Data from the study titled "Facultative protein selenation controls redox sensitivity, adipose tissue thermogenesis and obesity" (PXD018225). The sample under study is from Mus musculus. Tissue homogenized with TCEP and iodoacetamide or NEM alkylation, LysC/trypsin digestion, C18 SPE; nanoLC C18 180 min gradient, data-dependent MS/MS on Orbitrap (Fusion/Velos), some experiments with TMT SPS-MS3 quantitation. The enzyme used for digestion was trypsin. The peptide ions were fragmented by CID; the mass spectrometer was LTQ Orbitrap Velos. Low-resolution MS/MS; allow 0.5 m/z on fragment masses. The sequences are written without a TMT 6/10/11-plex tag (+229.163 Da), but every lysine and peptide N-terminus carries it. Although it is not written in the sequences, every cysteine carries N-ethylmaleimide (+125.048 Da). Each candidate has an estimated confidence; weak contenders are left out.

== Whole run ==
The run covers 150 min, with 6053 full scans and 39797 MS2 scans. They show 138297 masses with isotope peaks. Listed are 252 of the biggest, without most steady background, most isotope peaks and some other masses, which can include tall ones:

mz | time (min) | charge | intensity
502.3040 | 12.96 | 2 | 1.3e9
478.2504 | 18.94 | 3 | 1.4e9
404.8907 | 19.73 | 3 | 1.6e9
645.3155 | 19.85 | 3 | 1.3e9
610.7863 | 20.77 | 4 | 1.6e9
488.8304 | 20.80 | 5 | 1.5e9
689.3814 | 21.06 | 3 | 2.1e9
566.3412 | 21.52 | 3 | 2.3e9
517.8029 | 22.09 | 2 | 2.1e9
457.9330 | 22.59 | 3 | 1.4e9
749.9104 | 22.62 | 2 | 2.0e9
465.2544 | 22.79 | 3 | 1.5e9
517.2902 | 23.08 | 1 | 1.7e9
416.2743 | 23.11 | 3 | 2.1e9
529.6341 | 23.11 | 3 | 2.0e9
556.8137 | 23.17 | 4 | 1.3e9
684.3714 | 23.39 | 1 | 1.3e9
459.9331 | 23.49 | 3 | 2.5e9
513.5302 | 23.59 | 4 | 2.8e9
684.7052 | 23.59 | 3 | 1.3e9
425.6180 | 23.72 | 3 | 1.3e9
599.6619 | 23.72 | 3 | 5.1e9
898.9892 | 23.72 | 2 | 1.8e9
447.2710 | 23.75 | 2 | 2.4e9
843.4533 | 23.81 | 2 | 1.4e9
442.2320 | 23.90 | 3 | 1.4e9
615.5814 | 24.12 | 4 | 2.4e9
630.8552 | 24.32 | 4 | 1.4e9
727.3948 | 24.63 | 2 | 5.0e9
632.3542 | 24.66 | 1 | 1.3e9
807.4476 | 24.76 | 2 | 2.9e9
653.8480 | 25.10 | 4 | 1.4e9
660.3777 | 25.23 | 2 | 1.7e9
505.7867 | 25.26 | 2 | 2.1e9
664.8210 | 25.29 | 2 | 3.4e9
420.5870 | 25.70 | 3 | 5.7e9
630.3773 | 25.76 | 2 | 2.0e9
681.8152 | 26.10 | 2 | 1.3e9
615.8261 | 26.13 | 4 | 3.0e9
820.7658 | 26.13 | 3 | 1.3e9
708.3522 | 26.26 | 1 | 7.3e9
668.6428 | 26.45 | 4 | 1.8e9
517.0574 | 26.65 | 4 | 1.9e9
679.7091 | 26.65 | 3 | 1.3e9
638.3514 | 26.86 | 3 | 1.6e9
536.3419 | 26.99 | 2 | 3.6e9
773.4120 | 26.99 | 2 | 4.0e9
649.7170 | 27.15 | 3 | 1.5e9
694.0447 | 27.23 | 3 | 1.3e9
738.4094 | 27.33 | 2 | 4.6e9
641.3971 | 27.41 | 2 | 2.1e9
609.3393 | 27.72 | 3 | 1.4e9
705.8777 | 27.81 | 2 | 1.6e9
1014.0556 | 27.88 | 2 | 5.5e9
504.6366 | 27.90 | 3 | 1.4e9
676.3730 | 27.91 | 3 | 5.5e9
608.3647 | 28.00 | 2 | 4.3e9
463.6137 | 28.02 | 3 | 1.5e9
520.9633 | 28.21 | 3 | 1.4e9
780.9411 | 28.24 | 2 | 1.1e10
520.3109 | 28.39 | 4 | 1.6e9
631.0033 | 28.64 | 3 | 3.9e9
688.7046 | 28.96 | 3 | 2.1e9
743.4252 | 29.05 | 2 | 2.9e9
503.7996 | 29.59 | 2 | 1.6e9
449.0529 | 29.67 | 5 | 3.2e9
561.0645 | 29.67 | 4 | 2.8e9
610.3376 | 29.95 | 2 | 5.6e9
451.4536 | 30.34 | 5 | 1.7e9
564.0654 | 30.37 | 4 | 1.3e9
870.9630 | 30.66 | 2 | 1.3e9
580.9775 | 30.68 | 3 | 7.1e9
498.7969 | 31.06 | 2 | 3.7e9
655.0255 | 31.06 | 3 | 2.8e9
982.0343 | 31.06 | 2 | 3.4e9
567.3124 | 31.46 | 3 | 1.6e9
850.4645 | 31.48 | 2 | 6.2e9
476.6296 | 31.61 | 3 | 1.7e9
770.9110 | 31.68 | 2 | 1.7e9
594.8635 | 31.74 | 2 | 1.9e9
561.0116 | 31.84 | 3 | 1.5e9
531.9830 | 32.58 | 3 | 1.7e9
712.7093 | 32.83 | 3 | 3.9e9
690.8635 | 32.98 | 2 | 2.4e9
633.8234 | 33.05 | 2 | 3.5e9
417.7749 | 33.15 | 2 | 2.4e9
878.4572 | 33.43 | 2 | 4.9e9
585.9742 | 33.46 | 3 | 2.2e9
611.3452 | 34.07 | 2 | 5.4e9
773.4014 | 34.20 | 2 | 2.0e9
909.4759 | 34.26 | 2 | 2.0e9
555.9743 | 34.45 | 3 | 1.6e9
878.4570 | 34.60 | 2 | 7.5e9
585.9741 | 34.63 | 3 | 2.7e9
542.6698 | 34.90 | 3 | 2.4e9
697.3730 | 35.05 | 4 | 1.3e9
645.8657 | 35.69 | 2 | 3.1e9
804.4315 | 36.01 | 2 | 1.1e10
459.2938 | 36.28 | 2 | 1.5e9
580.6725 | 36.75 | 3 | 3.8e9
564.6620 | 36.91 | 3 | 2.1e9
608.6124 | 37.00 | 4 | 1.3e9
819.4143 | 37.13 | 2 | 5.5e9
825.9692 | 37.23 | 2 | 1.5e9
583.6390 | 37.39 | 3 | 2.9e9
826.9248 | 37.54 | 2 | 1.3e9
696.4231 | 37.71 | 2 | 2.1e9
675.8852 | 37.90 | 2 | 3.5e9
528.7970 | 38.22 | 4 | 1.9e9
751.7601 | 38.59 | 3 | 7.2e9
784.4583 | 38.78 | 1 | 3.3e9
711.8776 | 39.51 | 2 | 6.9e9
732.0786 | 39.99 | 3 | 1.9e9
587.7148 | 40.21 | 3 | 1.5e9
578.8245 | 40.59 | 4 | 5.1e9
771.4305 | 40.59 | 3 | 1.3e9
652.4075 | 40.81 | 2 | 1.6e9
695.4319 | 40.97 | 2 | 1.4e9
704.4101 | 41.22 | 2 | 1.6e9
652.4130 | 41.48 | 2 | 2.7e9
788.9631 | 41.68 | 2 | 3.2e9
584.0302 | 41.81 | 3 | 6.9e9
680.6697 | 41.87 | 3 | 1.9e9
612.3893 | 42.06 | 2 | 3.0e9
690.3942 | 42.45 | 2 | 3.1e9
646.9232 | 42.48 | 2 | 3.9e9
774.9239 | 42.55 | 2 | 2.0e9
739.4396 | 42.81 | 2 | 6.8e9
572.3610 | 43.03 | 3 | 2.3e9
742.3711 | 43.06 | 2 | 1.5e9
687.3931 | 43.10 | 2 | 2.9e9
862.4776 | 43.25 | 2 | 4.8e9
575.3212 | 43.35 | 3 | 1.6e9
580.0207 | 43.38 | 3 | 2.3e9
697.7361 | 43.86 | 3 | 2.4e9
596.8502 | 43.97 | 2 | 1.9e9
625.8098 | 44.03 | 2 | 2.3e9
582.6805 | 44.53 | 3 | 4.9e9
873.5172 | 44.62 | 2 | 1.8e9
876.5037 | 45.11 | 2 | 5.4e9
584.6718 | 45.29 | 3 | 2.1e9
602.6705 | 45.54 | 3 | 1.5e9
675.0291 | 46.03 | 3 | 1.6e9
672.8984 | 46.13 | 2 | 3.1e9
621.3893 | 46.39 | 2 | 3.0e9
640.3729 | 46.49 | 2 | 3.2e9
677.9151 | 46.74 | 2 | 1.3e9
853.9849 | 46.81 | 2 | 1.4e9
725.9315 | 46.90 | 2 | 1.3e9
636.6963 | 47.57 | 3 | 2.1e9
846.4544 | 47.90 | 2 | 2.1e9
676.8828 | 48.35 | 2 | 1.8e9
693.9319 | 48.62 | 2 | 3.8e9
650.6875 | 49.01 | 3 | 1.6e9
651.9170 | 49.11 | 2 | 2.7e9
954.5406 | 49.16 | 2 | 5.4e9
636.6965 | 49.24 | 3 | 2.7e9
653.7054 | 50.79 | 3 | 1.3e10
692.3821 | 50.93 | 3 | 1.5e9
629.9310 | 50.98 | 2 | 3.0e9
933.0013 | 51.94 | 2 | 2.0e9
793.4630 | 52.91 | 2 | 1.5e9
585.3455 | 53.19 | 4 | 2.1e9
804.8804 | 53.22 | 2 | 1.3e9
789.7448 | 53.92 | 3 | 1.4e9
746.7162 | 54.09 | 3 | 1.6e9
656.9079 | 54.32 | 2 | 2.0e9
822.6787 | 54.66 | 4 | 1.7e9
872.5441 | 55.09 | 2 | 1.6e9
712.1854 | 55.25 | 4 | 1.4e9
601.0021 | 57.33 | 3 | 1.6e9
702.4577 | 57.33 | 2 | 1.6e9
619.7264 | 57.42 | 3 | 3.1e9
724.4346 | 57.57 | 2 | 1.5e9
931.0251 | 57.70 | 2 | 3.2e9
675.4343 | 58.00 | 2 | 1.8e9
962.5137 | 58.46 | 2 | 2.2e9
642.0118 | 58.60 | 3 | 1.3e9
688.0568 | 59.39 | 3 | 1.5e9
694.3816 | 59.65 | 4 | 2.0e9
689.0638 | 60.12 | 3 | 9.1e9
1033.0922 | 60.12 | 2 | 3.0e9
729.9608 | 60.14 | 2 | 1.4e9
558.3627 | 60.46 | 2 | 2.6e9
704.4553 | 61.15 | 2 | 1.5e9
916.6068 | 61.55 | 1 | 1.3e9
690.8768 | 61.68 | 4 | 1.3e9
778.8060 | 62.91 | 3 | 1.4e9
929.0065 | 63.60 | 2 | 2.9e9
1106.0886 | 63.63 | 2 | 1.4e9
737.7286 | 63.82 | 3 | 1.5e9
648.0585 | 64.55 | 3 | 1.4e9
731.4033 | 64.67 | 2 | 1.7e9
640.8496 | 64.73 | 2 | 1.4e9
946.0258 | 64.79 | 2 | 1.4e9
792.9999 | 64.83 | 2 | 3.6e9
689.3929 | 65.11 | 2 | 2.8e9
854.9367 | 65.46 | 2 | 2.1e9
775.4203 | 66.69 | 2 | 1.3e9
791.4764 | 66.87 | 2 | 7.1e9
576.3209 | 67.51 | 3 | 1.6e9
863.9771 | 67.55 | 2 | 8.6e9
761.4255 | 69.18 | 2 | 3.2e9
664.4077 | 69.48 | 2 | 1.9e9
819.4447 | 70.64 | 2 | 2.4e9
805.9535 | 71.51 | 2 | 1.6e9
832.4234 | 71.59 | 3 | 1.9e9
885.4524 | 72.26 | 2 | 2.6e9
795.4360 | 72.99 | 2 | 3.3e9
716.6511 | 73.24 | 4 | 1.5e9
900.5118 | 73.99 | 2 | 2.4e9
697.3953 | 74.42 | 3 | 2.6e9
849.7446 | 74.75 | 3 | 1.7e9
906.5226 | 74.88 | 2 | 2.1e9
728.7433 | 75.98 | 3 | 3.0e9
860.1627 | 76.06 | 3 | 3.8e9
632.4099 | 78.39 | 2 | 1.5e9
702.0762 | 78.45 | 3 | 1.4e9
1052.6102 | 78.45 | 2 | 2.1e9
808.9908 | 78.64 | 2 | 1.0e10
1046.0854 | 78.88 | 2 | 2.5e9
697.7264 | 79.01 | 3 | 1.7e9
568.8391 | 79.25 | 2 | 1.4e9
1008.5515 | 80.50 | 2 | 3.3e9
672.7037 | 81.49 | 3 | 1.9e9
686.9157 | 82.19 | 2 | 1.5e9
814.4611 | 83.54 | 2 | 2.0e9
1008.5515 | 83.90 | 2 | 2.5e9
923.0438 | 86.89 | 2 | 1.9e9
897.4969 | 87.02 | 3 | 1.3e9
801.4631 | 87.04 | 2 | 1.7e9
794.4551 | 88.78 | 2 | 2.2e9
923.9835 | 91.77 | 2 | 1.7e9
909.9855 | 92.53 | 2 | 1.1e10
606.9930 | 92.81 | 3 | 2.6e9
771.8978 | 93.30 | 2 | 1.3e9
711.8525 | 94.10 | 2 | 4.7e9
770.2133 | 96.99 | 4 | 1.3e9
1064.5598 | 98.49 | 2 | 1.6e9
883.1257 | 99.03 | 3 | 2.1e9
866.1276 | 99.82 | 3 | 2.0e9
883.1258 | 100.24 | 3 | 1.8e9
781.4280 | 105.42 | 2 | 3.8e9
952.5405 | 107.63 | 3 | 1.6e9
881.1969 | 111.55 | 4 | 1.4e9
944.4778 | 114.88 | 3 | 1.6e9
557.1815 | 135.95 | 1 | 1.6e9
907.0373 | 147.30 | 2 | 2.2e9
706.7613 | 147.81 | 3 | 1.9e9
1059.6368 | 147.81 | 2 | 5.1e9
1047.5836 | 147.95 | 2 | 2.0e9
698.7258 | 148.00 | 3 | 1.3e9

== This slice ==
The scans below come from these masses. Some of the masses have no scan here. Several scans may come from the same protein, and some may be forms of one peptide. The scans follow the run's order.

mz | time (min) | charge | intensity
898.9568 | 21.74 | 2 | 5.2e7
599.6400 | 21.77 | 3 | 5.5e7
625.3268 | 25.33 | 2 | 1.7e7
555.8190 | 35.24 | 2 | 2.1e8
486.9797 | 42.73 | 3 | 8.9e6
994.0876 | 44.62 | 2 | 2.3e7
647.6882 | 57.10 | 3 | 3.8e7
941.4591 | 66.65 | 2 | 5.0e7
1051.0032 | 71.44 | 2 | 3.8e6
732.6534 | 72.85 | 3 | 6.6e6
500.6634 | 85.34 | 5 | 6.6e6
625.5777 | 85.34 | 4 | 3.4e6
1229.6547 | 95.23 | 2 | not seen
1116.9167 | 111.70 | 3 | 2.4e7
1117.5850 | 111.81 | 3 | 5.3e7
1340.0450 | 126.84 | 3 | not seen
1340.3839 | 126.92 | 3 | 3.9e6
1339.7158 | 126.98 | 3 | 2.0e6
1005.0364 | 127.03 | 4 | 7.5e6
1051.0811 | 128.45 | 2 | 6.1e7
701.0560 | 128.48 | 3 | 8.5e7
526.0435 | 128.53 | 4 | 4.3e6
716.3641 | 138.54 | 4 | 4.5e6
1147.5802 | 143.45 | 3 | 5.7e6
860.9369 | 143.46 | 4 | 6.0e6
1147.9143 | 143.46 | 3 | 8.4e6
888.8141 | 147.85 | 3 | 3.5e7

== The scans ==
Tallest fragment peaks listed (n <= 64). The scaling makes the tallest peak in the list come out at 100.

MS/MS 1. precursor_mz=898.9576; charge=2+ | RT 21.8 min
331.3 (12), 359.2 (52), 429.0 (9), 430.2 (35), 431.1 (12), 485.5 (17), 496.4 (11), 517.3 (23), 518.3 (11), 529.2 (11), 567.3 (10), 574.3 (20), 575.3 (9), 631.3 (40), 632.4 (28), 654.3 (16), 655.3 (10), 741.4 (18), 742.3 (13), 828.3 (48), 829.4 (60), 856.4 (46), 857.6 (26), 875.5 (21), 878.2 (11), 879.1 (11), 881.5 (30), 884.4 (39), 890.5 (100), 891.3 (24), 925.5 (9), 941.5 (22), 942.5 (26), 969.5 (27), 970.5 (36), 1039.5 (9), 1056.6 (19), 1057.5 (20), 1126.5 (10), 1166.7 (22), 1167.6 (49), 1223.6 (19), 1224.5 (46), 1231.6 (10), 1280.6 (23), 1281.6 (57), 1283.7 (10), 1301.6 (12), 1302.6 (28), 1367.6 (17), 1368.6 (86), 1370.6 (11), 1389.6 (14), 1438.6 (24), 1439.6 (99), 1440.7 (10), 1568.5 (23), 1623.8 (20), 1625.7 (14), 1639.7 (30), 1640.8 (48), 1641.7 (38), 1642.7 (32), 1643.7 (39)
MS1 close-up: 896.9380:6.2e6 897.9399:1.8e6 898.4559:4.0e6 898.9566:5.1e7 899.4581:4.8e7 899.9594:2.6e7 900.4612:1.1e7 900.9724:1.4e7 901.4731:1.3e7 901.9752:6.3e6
Leading candidate: EASGGPQLSSSASFSR
ID confidence: 0.99
Peaks accounted for: a1 (331.3), b1 (359.2), b2 (430.2), b2+i (431.1), y4 (496.4), b3 (517.3), b3+i (518.3), y5 (567.3), b4 (574.3), b4+i (575.3), b5 (631.3), y6 (654.3), y7 (741.4), y8 (828.3), b7 (856.4), b7+i (857.6), y9 (941.5), b8 (969.5), b9-NH3 (1039.5), b9 (1056.6), b10-NH3 (1126.5), y11 (1166.7), y12 (1223.6), y13 (1280.6), b12-H2O (1283.7), b12 (1301.6), y14 (1367.6), b13-H2O (1370.6), y15 (1438.6)

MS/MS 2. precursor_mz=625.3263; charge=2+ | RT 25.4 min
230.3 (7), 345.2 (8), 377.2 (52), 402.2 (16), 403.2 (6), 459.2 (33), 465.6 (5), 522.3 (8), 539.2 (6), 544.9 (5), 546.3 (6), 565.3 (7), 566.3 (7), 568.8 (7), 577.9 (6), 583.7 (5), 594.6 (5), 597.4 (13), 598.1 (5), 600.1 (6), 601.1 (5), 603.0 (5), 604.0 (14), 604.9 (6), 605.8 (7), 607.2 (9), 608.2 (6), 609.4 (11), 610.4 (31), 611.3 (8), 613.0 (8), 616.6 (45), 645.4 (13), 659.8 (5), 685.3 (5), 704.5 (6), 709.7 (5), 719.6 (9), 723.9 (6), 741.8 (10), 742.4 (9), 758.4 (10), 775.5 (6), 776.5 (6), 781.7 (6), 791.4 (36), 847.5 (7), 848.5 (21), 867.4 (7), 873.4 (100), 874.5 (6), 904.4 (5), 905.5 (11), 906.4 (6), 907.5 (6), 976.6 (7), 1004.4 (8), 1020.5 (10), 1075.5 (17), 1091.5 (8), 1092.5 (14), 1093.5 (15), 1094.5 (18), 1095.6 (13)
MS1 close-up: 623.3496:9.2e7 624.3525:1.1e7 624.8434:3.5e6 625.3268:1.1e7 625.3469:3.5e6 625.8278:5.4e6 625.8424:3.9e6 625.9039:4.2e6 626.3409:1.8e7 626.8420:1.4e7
Leading candidate: NDSVLDMAR
ID confidence: 0.99
Peaks accounted for: y3 (377.2), b2 (459.2), b3 (546.3), prec-H2O(2+) (616.6), b4 (645.4), y6 (704.5), b5 (758.4), y7 (791.4), b6 (873.4), b6+i (874.5), b7 (1004.4), b8 (1075.5)

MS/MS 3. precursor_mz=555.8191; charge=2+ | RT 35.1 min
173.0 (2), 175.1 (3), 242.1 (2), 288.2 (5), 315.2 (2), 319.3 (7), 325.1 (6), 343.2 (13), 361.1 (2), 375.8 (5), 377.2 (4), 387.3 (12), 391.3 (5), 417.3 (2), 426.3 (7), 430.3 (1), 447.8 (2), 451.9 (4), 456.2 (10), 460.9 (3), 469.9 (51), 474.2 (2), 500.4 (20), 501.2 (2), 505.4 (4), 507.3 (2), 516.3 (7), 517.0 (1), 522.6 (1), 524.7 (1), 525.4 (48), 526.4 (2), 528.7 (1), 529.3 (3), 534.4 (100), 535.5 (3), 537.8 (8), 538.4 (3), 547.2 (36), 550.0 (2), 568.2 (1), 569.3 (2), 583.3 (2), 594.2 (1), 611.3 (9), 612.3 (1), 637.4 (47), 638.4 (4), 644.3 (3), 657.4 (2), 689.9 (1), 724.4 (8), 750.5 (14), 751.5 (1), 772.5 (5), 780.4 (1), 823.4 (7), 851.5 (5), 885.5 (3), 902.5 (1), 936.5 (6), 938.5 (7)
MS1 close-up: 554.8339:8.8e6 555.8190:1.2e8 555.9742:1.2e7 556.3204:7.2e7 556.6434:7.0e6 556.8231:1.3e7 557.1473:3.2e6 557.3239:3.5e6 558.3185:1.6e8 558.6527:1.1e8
Leading candidate: LMHDPLR
ID confidence: 0.35
Peaks accounted for: y1 (175.1), y2 (288.2), y5(2+) (319.3), b1 (343.2), b2-H2O (456.2), y4 (500.4), y4+i (501.2), prec-H2O(2+) (547.2), b3 (611.3), b3+i (612.3), y5 (637.4), y5+i (638.4), y6-H2O (750.5), y6-H2O+i (751.5), b5 (823.4), b6 (936.5)

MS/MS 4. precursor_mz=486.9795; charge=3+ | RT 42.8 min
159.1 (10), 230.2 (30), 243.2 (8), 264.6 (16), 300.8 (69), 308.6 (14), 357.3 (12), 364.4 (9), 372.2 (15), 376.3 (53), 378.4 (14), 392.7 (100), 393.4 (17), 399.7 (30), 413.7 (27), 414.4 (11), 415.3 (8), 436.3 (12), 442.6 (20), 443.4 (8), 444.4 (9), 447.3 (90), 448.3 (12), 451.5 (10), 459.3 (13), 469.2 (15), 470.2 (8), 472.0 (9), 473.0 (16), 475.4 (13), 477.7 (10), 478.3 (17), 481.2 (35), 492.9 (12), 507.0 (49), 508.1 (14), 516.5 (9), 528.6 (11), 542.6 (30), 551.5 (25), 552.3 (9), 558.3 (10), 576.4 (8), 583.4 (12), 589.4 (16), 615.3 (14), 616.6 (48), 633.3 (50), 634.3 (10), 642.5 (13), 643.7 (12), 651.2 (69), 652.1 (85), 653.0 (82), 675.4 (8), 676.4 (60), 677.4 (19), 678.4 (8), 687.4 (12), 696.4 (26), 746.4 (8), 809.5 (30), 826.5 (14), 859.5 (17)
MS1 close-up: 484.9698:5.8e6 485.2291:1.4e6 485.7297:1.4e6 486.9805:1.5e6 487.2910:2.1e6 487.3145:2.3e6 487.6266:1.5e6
Leading candidate: VRDLLWAK
ID confidence: 0.99
Peaks accounted for: imm(W) (159.1), b2(2+) (243.2), b3(2+) (300.8), b4(2+) (357.3), y1 (376.3), b5(2+) (413.7), y2 (447.3), y2+i (448.3), prec-H2O(3+) (481.2), b6(2+) (507.0), b7(2+) (542.6), y3-H2O (615.3), y3 (633.3), y3+i (634.3), y4 (746.4), b5 (826.5), y5 (859.5)

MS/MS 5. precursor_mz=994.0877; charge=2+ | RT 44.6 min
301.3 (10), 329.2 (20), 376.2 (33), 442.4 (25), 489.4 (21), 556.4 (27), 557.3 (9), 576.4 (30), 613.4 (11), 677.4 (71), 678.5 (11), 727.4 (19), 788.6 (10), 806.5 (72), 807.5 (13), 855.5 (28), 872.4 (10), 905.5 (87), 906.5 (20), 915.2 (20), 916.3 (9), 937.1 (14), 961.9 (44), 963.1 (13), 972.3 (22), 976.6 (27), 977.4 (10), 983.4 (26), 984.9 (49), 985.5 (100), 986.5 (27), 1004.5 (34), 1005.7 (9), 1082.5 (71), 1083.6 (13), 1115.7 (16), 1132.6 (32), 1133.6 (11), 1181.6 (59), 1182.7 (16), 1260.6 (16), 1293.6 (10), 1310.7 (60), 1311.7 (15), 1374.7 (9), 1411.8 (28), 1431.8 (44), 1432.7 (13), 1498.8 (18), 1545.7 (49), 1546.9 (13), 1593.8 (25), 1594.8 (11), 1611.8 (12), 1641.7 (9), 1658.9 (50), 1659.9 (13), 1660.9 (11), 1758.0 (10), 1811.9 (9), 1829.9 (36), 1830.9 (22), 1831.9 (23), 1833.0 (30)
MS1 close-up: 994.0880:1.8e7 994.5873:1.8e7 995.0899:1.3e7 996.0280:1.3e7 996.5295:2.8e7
Leading candidate: VLNGNQQVVETSLK
ID confidence: 0.99
Peaks accounted for: a1 (301.3), b1 (329.2), y1 (376.2), b2 (442.4), y2 (489.4), b3 (556.4), b3+i (557.3), y3 (576.4), b4 (613.4), y4 (677.4), y4+i (678.5), b5 (727.4), y5 (806.5), y5+i (807.5), b6 (855.5), y6 (905.5), y6+i (906.5), b7 (983.4), prec-H2O(2+) (984.9), y7 (1004.5), y7+i (1005.7), b8 (1082.5), b8+i (1083.6), y8-NH3 (1115.7), y8 (1132.6), y8+i (1133.6), b9 (1181.6), b9+i (1182.7), y9 (1260.6), b10-NH3 (1293.6), b10 (1310.7), b10+i (1311.7), y10 (1374.7), b11 (1411.8), y11 (1431.8), y11+i (1432.7), b12 (1498.8), y12 (1545.7), y12+i (1546.9), b13-H2O (1593.8), b13 (1611.8), y13 (1658.9), y13+i (1659.9)

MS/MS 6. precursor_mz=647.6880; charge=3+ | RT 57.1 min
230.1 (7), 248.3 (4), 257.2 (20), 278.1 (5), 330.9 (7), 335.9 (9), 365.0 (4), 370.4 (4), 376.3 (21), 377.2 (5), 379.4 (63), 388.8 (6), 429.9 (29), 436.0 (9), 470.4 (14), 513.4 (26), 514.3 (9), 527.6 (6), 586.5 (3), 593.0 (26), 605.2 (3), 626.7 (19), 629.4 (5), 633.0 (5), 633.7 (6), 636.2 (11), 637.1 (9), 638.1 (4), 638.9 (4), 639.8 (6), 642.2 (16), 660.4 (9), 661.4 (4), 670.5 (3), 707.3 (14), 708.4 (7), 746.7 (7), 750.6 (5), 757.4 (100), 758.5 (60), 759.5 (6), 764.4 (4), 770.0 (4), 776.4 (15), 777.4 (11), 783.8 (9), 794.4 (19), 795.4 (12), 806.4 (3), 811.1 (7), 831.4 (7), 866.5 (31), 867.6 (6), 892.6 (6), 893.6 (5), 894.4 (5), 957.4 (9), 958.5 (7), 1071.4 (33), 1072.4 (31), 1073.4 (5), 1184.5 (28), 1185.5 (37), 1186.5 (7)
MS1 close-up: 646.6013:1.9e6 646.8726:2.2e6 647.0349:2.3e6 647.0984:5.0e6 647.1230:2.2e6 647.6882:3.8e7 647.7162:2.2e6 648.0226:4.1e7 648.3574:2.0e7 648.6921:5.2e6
Leading candidate: GYWASYNIPFHK
ID confidence: 0.99
Peaks accounted for: y2(2+) (257.2), y1 (376.3), y1+i (377.2), y4(2+) (379.4), y9(3+) or y5(2+) (436.0), b6-H2O(2+) (470.4), y2 (513.4), y2+i (514.3), b8(2+) (593.0), y3 (660.4), y3+i (661.4), b4 (707.3), b4+i (708.4), y4 (757.4), y4+i (758.5), b5-H2O (776.4), b11(2+) (783.8), b5 (794.4), b5+i (795.4), b6 (957.4), b7 (1071.4), b8 (1184.5)

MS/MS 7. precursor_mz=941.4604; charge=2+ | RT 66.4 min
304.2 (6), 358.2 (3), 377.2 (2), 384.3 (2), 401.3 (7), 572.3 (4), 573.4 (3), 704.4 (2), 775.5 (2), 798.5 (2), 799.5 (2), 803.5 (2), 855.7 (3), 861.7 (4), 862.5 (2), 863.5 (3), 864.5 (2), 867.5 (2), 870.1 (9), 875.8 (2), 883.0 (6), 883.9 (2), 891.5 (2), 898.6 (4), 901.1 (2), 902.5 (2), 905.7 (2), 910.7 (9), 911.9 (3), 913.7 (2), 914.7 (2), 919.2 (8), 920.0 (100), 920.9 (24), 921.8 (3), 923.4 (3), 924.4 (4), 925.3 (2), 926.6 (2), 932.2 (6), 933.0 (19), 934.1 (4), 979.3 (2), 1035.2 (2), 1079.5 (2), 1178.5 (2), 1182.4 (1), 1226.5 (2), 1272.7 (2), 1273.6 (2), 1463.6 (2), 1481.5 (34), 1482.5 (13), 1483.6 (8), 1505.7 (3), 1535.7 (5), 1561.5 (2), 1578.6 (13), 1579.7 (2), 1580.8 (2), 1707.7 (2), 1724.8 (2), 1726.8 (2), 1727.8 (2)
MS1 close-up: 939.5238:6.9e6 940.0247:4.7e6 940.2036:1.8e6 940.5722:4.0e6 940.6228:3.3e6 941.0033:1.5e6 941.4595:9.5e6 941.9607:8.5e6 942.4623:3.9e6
Leading candidate: no reliable match

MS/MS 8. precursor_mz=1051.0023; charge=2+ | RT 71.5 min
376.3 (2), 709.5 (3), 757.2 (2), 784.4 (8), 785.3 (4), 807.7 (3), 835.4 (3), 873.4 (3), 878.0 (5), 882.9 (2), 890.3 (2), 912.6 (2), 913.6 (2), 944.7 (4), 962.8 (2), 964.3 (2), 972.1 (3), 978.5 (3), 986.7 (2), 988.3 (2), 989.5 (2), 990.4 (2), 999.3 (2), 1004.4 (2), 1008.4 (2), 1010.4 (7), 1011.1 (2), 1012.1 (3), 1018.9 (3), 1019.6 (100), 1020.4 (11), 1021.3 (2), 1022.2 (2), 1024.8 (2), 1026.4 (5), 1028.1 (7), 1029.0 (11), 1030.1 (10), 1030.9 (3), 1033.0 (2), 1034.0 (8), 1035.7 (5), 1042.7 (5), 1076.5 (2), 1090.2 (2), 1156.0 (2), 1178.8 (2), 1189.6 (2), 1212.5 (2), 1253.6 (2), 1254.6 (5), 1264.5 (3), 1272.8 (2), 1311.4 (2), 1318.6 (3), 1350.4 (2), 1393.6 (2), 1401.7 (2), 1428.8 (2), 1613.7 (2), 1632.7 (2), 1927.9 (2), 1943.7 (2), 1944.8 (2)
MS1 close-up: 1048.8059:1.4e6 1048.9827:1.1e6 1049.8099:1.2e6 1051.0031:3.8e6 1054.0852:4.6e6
Leading candidate: FYEDQYGVSLFNSM[Oxidation]R
ID confidence: 0.40
Peaks accounted for: b4 (784.4), b4+i (785.3), y9 (1026.4), y10 (1189.6), b9 (1318.6)

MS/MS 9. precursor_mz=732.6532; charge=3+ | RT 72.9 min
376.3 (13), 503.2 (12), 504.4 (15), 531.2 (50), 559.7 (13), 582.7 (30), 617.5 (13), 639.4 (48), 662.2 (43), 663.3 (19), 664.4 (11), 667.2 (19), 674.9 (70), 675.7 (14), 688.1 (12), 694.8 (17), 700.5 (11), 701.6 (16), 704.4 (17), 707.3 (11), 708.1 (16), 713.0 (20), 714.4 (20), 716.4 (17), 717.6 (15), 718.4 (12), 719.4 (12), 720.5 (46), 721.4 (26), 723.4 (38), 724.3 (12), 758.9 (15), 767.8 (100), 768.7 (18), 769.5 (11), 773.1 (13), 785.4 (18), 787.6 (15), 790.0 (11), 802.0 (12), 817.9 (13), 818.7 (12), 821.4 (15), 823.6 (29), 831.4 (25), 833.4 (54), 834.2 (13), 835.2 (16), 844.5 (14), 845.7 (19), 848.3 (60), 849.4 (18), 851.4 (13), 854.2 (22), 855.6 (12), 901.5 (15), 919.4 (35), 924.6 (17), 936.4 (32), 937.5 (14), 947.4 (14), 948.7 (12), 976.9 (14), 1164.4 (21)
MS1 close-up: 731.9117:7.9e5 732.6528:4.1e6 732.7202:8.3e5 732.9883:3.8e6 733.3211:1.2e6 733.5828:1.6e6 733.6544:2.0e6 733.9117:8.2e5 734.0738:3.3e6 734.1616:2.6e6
Leading candidate: TGSNMSECLADAMCQR
ID confidence: 0.99
Peaks accounted for: y3 (531.2), b8(2+) (582.7), b9(2+) (639.4), y4 (662.2), y4+i (663.3), b10(2+) (674.9), b11-H2O(2+) (723.4), b12-H2O(2+) (758.9), b12(2+) (767.8), b13(2+) (833.4), y6 (848.3), y6+i (849.4), y7 (919.4), b7 (936.4), b7+i (937.5), b14(2+) (947.4), b8 (1164.4)

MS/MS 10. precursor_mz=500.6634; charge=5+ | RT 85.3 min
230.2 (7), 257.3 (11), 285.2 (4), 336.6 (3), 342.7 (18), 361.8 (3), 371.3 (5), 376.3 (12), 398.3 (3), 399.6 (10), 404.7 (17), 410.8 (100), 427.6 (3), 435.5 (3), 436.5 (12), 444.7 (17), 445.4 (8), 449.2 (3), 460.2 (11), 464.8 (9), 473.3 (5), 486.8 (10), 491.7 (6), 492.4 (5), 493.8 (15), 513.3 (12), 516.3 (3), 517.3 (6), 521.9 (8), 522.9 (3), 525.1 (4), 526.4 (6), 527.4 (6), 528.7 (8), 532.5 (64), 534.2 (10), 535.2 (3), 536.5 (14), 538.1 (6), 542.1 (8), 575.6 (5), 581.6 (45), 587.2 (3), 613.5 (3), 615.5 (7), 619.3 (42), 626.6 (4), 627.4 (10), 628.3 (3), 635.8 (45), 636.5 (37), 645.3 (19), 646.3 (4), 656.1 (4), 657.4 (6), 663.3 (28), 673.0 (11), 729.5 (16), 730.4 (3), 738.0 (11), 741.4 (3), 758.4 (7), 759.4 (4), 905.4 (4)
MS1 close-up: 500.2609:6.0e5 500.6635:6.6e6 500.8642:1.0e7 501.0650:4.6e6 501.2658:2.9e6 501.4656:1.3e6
Leading candidate: DDGQLFHIDFGHFLDHK
ID confidence: 0.99
Peaks accounted for: y2(2+) (257.3), y1 (376.3), y8(3+) (410.8), b2 (460.2), y10(3+) (486.8), y2 (513.3), b3 (517.3), b7(2+) (521.9), y11(3+) (532.5), y7(2+) (542.1), y12(3+) (581.6), y8(2+) (615.5), y13(3+) (619.3), b9(2+) (635.8), b4 (645.3), b4+i (646.3), b15(3+) (663.3), y9(2+) (673.0), b11(2+) (738.0), b5 (758.4), b5+i (759.4), b6 (905.4)

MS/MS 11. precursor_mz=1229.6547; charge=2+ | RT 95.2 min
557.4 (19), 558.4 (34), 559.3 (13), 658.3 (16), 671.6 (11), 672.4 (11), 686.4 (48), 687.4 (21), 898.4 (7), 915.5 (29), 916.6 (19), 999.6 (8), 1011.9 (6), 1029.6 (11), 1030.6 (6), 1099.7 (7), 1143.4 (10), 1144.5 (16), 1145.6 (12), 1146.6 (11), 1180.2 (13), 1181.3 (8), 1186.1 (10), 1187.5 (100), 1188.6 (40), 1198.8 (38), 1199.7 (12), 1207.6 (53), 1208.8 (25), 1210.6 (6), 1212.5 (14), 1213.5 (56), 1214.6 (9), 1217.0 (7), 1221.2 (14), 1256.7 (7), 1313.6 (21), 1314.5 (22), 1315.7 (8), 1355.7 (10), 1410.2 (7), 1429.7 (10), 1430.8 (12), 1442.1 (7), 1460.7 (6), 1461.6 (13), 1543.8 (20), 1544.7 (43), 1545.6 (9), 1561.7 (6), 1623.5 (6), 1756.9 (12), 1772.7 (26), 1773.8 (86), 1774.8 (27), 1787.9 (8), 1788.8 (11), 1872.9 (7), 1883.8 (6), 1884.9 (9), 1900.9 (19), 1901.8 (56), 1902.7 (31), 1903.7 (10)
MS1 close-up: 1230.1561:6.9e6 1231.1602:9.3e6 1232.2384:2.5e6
Leading candidate: VVEEPNTFGLNNPFLPQASR
ID confidence: 0.99
Peaks accounted for: b3 (557.4), y5 (558.4), y5+i (559.3), a4 (658.3), b4 (686.4), b4+i (687.4), y8-NH3 (898.4), y8 (915.5), y8+i (916.6), y9 (1029.6), y9+i (1030.6), y10 (1143.4), y11 (1256.7), y12 (1313.6), b11 (1429.7), y13 (1460.7), b12 (1543.8), y14-NH3 (1544.7), y14-NH3+i (1545.6), y14 (1561.7), y16 (1772.7), b14 (1787.9), a15 (1872.9), y17-NH3 (1884.9), b15 (1900.9), y17 (1901.8), y17+i (1902.7)

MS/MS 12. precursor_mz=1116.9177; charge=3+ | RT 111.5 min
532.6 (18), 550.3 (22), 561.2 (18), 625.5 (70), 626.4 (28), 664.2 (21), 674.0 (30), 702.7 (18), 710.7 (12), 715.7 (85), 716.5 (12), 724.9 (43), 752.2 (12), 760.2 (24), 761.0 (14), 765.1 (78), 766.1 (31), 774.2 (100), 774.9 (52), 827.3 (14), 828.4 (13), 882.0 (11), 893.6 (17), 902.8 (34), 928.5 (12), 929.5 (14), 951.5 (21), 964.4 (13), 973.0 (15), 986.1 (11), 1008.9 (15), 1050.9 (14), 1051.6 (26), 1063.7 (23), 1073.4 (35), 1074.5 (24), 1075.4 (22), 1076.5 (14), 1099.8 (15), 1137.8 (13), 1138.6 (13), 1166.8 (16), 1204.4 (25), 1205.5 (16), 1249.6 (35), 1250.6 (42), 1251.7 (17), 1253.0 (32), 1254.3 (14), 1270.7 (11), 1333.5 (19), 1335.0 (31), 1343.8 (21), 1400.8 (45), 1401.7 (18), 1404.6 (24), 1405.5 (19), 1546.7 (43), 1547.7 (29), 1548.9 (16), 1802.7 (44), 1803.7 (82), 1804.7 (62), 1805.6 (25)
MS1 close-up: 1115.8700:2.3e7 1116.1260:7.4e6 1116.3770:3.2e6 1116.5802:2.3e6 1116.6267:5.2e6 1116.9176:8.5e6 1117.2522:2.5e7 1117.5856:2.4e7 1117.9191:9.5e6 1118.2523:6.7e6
Leading candidate: EKYAIGEPTVPSTLAEEFTYNPFMR
ID confidence: 0.99
Peaks accounted for: y4 (550.3), b7(2+) (625.5), y5 (664.2), b8(2+) (674.0), y11(2+) (702.7), b10(2+) (774.2), y6 (827.3), y7 (928.5), y16(2+) (951.5), b14(2+) (973.0), b15(2+) (1008.9), y18(2+) (1050.9), b5 (1063.7), b16(2+) (1073.4), b17(2+) (1137.8), y9 (1204.4), y9+i (1205.5), b7 (1249.6), y10 (1333.5), y11 (1404.6), y11+i (1405.5), b10 (1546.7), b10+i (1547.7), y15 (1802.7)

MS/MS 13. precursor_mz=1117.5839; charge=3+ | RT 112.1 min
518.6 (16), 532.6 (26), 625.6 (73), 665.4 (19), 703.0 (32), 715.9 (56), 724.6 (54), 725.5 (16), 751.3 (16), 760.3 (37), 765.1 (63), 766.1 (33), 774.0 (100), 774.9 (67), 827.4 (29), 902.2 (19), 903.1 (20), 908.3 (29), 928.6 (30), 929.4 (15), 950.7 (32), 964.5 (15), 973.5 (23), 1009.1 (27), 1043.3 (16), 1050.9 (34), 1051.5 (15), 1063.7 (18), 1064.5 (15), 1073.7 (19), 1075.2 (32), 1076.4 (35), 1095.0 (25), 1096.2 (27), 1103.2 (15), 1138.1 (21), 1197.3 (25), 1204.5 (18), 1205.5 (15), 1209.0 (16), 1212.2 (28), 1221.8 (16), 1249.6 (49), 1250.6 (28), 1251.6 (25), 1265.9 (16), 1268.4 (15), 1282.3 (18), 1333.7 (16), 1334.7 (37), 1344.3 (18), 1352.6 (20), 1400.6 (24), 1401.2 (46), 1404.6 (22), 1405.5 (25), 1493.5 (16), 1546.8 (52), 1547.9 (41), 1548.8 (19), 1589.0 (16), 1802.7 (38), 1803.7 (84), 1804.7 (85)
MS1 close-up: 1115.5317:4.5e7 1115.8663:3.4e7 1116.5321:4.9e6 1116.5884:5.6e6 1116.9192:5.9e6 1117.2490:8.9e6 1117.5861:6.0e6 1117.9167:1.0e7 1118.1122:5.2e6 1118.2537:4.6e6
Leading candidate: EKYAIGEPTVPSTLAEEFTYNPFMR via the M+2 peak
ID confidence: 0.60
Close rivals: EKYAIGEPTVPSTLAEEFTYN[Deamidated]PFMR via the M+1 peak - 0.35
Either deamidation, or the instrument picked a heavier isotope.
Peaks accounted for under the best match: b5(2+) (532.6), b7(2+) (625.6), y11(2+) (703.0), b9(2+) (724.6), b10(2+) (774.0), y6 (827.4), y15(2+) (902.2), y7 (928.6), y7+i (929.4), b14(2+) (973.5), y18(2+) (1050.9), b5 (1063.7), b5+i (1064.5), y8 (1075.2), y9 (1204.5), y9+i (1205.5), b7 (1249.6), b7+i (1250.6), y10 (1333.7), b21(2+) (1400.6), y11 (1404.6), b10 (1546.8), b10+i (1547.9), y15 (1802.7)

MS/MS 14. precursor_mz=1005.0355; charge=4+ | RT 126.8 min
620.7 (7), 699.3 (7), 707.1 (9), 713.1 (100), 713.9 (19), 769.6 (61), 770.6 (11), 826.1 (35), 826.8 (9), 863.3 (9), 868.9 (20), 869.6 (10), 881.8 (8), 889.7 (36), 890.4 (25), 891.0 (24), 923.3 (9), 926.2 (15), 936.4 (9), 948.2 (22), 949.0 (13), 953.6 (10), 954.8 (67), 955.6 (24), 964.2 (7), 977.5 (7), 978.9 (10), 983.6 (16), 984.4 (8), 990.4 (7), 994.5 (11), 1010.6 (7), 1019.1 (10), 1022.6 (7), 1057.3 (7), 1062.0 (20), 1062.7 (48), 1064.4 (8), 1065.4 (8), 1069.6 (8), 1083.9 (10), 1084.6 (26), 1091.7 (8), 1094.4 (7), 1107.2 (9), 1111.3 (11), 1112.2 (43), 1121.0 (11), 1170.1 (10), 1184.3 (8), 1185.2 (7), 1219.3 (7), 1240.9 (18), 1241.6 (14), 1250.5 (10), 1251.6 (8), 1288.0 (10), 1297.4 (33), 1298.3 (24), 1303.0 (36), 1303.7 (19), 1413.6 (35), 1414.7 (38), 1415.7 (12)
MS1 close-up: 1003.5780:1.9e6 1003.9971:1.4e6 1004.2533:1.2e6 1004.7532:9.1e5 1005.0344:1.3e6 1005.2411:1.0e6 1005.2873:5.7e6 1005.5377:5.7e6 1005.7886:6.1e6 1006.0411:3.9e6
Leading candidate: VMEVTFQGEYPATLVSQGAEIIPSGTEHPVFPK
ID confidence: 0.90
Peaks accounted for: y11(2+) (713.1), y12(2+) (769.6), y13(2+) (826.1), y24(3+) (923.3), y15(2+) (926.2), b6 (936.4), y6 (953.6), y16(2+) (954.8), y18(2+) (1062.0), b7 (1064.4), b20(2+) (1184.3), b21(2+) or y9 (1240.9), b9 (1250.5), b9+i (1251.6), b22(2+) (1297.4), y23(2+) (1303.0), b10 (1413.6), b10+i (1414.7)

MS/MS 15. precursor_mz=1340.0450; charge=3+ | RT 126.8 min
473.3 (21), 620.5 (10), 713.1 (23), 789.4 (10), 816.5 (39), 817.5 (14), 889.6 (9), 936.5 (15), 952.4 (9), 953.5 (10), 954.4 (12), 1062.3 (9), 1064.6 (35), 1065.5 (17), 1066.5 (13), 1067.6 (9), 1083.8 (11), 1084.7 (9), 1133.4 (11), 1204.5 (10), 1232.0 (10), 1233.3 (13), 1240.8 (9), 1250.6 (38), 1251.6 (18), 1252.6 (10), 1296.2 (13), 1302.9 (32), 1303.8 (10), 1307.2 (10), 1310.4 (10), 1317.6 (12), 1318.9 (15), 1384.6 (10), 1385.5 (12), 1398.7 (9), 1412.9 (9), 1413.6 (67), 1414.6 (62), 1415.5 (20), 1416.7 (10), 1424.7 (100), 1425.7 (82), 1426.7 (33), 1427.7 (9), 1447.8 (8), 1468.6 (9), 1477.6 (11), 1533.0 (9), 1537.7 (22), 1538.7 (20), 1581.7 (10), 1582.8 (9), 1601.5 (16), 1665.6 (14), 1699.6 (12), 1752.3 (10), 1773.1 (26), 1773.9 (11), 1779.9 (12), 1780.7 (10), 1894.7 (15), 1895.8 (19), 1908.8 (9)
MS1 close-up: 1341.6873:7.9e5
Leading candidate: VMEVTFQGEYPATLVSQGAEIIPSGTEHPVFPK via the M+1 peak
ID confidence: 0.65
Close rivals: VMEVTFQGEYPATLVSQ[Deamidated]GAEIIPSGTEHPVFPK - 0.10; VMEVTFQ[Deamidated]GEYPATLVSQGAEIIPSGTEHPVFPK - 0.10
Peaks accounted for under the best match: y2 (473.3), y11(2+) (713.1), b5 (789.4), y5 (816.5), y5+i (817.5), b6 (936.5), y6 (953.5), y16(2+) (954.4), y18(2+) (1062.3), b7 (1064.6), b21(2+) (1240.8), b9 (1250.6), b9+i (1251.6), y23(2+) (1302.9), y24(2+) (1384.6), b10 (1413.6), b10+i (1414.6), y11 (1424.7), y11+i (1425.7), y26(2+) (1477.6), y12 (1537.7), y12+i (1538.7), b12 (1581.7), b12+i (1582.8), b28(2+) (1601.5), y29(2+) (1665.6), b30(2+) (1699.6), b31(2+) (1773.1), y14 (1779.9), y14+i (1780.7)

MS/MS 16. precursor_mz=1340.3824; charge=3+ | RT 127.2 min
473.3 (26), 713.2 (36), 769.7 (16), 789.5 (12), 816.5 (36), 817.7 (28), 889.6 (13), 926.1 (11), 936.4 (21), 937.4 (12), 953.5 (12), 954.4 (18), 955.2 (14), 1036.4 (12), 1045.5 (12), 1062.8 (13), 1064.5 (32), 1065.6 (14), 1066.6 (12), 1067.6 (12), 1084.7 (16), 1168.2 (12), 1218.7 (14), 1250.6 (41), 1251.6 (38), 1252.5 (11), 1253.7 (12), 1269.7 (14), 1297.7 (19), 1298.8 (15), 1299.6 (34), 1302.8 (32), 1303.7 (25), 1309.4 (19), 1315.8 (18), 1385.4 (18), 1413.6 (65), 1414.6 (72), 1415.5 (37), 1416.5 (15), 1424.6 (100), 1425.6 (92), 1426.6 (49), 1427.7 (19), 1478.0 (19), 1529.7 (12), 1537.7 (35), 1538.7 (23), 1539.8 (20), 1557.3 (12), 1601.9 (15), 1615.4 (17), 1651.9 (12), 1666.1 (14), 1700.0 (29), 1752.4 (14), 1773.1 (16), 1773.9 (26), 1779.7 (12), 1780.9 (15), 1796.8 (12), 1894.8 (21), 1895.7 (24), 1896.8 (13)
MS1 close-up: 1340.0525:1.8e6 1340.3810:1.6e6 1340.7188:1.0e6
Leading candidate: VMEVTFQGEYPATLVSQGAEIIPSGTEHPVFPK via the M+2 peak
ID confidence: 0.55
Close rivals: VMEVTFQ[Deamidated]GEYPATLVSQGAEIIPSGTEHPVFPK via the M+1 peak - 0.40
Either deamidation, or the instrument picked a heavier isotope.
Peaks accounted for under the best match: y2 (473.3), y11(2+) (713.2), b5 (789.5), y5 (816.5), y15(2+) (926.1), b6 (936.4), b6+i (937.4), y6 (953.5), y16(2+) (954.4), a7 (1036.4), b7 (1064.5), b7+i (1065.6), y20(2+) (1168.2), y21(2+) (1218.7), b9 (1250.6), b9+i (1251.6), y23(2+) (1302.8), b10 (1413.6), y11 (1424.6), y11+i (1425.6), y12 (1537.7), y12+i (1538.7), b31(2+) (1773.1), y14 or y31(2+) (1779.7), b15 (1894.8), b15+i (1895.7)

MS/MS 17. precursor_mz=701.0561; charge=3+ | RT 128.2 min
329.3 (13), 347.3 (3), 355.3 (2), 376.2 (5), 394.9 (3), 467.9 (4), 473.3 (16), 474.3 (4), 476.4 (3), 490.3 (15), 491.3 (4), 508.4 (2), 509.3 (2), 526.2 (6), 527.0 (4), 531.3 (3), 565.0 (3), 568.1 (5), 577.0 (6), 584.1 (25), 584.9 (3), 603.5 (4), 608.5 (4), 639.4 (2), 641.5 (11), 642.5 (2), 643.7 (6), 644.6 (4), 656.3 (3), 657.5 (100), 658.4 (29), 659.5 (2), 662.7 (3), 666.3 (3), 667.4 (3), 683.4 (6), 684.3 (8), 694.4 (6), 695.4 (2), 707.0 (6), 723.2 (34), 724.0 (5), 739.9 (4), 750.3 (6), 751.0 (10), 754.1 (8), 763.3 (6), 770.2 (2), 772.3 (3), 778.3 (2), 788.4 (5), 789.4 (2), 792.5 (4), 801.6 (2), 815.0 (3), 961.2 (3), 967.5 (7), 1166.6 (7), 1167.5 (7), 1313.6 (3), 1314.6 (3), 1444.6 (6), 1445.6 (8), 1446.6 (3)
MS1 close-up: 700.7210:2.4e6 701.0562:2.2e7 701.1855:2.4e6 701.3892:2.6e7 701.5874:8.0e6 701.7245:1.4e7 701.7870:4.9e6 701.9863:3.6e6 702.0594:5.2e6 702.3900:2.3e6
Leading candidate: TSIYPFLDFMPSPK
ID confidence: 0.99
Peaks accounted for: y4(2+) (329.3), y1 (376.2), y2 (473.3), y2+i (474.3), b3 (531.3), b8(2+) (584.1), y4-H2O (639.4), b9(2+) or y4 (657.5), a4 (666.3), b4 (694.4), b4+i (695.4), b10(2+) (723.2), y5 (788.4), y5+i (789.4), b12(2+) (815.0), b8 (1166.6), b8+i (1167.5), b9 (1313.6)

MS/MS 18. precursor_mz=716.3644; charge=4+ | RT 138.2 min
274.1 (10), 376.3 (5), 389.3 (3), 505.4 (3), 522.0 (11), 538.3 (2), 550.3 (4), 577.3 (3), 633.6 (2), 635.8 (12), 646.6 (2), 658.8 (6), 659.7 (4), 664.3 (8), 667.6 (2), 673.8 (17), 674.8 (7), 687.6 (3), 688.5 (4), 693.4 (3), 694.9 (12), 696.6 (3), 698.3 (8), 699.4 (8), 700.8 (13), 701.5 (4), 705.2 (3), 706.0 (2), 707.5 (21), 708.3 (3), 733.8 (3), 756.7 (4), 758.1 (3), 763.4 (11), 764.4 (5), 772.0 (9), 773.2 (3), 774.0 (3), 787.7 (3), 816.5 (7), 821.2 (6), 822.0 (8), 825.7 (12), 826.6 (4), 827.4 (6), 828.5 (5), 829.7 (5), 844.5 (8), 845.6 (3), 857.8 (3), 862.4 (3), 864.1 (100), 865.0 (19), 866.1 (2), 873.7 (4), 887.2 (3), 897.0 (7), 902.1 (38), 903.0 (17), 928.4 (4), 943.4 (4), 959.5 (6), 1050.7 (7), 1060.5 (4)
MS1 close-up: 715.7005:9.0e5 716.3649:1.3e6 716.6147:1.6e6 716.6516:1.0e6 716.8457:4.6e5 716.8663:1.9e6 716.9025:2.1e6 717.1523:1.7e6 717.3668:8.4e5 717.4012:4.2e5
Relative to scan 12, this peptide measures about 486.30 Da lighter. Recurring here: that scan's y4, y5, y6, y7 and y18(2+). Shifted by that mass: that scan's b5 to 577.3 (b3 here), b7 to 763.4 (b5 here), b10 to 1060.5 (b8 here).
Leading candidate: YAIGEPTVPSTLAEEFTYNPFMR
ID confidence: 0.90
Peaks accounted for: y4 (550.3), b3 (577.3), y5 (664.3), b11(2+) (673.8), b5 (763.4), b5+i (764.4), y6 (827.4), y15(2+) (902.1), y7 (928.4), y18(2+) (1050.7), b8 (1060.5)

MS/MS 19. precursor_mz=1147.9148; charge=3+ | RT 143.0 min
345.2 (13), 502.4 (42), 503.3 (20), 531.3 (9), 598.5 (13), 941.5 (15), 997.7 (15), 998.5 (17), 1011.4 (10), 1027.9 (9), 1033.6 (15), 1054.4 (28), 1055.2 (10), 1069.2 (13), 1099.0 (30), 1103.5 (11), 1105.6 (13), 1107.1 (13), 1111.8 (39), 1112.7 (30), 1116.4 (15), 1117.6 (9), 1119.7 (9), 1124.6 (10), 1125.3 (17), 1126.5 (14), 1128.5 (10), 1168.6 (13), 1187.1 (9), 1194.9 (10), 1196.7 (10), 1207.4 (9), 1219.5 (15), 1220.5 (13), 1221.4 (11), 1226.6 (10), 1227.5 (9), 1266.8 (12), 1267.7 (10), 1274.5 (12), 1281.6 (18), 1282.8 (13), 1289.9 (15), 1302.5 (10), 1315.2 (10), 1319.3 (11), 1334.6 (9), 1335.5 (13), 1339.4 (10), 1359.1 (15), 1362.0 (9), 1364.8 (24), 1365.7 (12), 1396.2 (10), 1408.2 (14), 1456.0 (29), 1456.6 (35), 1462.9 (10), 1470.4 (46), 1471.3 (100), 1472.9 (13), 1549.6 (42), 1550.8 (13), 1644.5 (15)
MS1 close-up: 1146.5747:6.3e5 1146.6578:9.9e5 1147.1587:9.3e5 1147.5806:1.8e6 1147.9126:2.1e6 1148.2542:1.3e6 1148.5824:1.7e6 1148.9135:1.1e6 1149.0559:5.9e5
Leading candidate: DWPPIKPEQAMELLDCNYPDPMVR via the M+1 peak
ID confidence: 0.90
Close rivals: DWPPIKPEQ[Deamidated]AMELLDCNYPDPMVR - 0.05
Either deamidation, or the instrument picked a heavier isotope.
Peaks accounted for under the best match: b1 (345.2), y4 (502.4), b2 (531.3), b6(2+) (598.5), b12(2+) (941.5), b13(2+) (997.7), b14(2+) (1054.4), b15(2+) (1111.8), y9 (1219.5), y9+i (1220.5), y19(2+) (1302.5), y10 (1334.6), y20(2+) (1359.1), y22(2+) (1456.0), b20(2+) (1470.4), b9 (1549.6), b9+i (1550.8)

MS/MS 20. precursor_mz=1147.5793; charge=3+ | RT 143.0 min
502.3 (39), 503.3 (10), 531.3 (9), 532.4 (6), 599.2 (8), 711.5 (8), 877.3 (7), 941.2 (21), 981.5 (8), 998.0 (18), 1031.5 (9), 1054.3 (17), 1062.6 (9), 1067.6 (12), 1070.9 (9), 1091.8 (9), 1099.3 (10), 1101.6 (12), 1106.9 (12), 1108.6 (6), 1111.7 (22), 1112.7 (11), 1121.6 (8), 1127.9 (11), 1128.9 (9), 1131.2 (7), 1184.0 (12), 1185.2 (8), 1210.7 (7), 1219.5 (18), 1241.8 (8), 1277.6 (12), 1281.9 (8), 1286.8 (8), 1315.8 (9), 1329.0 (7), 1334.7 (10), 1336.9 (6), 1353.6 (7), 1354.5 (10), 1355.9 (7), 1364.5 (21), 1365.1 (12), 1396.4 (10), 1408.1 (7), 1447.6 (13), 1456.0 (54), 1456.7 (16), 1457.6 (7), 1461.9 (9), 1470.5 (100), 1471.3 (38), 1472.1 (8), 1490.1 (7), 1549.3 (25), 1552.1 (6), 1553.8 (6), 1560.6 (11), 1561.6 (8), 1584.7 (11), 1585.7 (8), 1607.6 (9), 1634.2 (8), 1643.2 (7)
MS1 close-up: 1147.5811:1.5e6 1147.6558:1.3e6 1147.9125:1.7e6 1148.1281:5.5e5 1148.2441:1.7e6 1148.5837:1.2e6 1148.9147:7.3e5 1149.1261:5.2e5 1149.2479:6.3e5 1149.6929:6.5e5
Leading candidate: DWPPIKPEQAMELLDCNYPDPMVR
ID confidence: 0.90
Peaks accounted for: y4 (502.3), b2 (531.3), y5-H2O (599.2), b8(2+) (711.5), y7 (877.3), b12(2+) (941.2), b13(2+) (998.0), b14(2+) (1054.3), b15(2+) (1111.7), y9 (1219.5), b18(2+) (1364.5), y11 (1447.6), y22(2+) (1456.0), b20(2+) (1470.5), y12 (1560.6), y12+i (1561.6), b22(2+) (1584.7)

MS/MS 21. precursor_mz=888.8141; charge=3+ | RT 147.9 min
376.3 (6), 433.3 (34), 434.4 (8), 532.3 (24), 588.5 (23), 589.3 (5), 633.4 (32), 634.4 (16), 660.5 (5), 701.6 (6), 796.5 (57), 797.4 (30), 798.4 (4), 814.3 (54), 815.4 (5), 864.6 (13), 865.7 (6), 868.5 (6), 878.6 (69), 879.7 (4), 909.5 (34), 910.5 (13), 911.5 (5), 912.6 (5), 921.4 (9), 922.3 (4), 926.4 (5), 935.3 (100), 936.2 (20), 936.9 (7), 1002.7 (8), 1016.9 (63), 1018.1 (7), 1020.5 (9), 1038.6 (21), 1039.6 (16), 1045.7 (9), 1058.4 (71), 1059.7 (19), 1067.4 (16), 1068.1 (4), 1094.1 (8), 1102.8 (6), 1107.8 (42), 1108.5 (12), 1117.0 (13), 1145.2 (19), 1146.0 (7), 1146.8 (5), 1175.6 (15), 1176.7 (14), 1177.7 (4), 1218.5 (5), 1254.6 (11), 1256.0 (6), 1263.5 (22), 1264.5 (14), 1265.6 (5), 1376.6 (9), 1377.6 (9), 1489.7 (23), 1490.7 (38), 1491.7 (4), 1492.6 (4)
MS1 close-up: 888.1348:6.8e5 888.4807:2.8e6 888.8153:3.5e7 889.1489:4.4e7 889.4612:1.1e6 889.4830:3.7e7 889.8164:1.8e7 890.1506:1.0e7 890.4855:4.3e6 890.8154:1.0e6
Leading candidate: FGIICMEDLIHEIYTVGK
ID confidence: 0.99
Peaks accounted for: y1 (376.3), y2 (433.3), y2+i (434.4), y3 (532.3), y8(2+) (588.5), y4 (633.4), y4+i (634.4), b4 (660.5), y10(2+) (701.6), y5 (796.5), y5+i (797.4), b11(2+) (814.3), b12(2+) (878.6), y6 (909.5), y6+i (910.5), b13(2+) (935.3), b14(2+) (1016.9), y7-H2O (1020.5), y7 (1038.6), y7+i (1039.6), y15(2+) (1059.7), b15(2+) (1067.4), b16(2+) (1117.0), b17(2+) (1145.2), y8 (1175.6), y8+i (1176.7), b8 (1263.5), b8+i (1264.5), b9 (1376.6), b9+i (1377.6), b10 (1489.7)

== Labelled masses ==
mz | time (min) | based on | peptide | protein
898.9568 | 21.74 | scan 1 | EASGGPQLSSSASFSR | Ptpmt1
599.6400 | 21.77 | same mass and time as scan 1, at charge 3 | EASGGPQLSSSASFSR | Ptpmt1
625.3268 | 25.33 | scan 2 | NDSVLDMAR | Birc6
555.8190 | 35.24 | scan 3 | LMHDPLR (only a guess) | Birc6, if the peptide is right
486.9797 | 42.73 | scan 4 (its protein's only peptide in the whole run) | VRDLLWAK | Tor1aip2 (rests on one peptide)
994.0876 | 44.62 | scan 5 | VLNGNQQVVETSLK | Nufip2
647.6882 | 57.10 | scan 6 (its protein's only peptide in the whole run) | GYWASYNIPFHK | Plbd1 (rests on one peptide)
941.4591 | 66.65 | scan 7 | unknown | -
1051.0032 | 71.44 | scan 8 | FYEDQYGVSLFNSM[Oxidation]R (only a guess) | Niban2, if the peptide is right
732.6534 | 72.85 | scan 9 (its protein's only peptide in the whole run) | TGSNMSECLADAMCQR | Lims2 (rests on one peptide)
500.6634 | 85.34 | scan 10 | DDGQLFHIDFGHFLDHK | Pik3ca
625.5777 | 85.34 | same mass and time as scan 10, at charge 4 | DDGQLFHIDFGHFLDHK | Pik3ca
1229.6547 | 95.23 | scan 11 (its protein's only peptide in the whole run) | VVEEPNTFGLNNPFLPQASR | Gnptg (rests on one peptide)
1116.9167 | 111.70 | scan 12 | EKYAIGEPTVPSTLAEEFTYNPFMR | Hagh
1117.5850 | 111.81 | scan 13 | EKYAIGEPTVPSTLAEEFTYNPFMR via the M+2 peak (uncertain) | Hagh
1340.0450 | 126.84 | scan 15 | VMEVTFQGEYPATLVSQGAEIIPSGTEHPVFPK via the M+1 peak (modification uncertain) | Nufip2
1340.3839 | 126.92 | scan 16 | VMEVTFQGEYPATLVSQGAEIIPSGTEHPVFPK via the M+2 peak (uncertain) | Nufip2
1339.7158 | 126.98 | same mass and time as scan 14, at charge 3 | VMEVTFQGEYPATLVSQGAEIIPSGTEHPVFPK | Nufip2
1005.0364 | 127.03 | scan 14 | VMEVTFQGEYPATLVSQGAEIIPSGTEHPVFPK | Nufip2
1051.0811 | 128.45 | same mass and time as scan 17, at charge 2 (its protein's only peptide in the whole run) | TSIYPFLDFMPSPK | Btd (rests on one peptide)
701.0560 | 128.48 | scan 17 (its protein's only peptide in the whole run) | TSIYPFLDFMPSPK | Btd (rests on one peptide)
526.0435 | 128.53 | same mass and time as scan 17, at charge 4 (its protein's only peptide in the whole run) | TSIYPFLDFMPSPK | Btd (rests on one peptide)
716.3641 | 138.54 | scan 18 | YAIGEPTVPSTLAEEFTYNPFMR | Hagh
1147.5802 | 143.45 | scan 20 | DWPPIKPEQAMELLDCNYPDPMVR | Pik3ca
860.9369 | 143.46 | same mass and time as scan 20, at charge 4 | DWPPIKPEQAMELLDCNYPDPMVR | Pik3ca
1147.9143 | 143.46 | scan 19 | DWPPIKPEQAMELLDCNYPDPMVR via the M+1 peak | Pik3ca
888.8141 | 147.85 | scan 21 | FGIICMEDLIHEIYTVGK | Rpl7

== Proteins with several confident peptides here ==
- Scans 5, 14, 15 and 16: 2 peptides of FMR1-interacting protein NUFIP2 (Nufip2, Q5F2E7). These scans cover residues 124-137 and 529-561 of its 692 residues.
- Scans 10, 19 and 20: 2 peptides of Phosphatidylinositol 4,5-bisphosphate 3-kinase catalytic subunit alpha isoform (Pik3ca, P42337). These scans cover residues 589-612 and 925-941 of its 1068 residues.
- Scans 12, 13 and 18: 2 peptides of Hydroxyacylglutathione hydrolase, mitochondrial (Hagh, Q99KB8). These scans cover residues 251-275 of its 309 residues.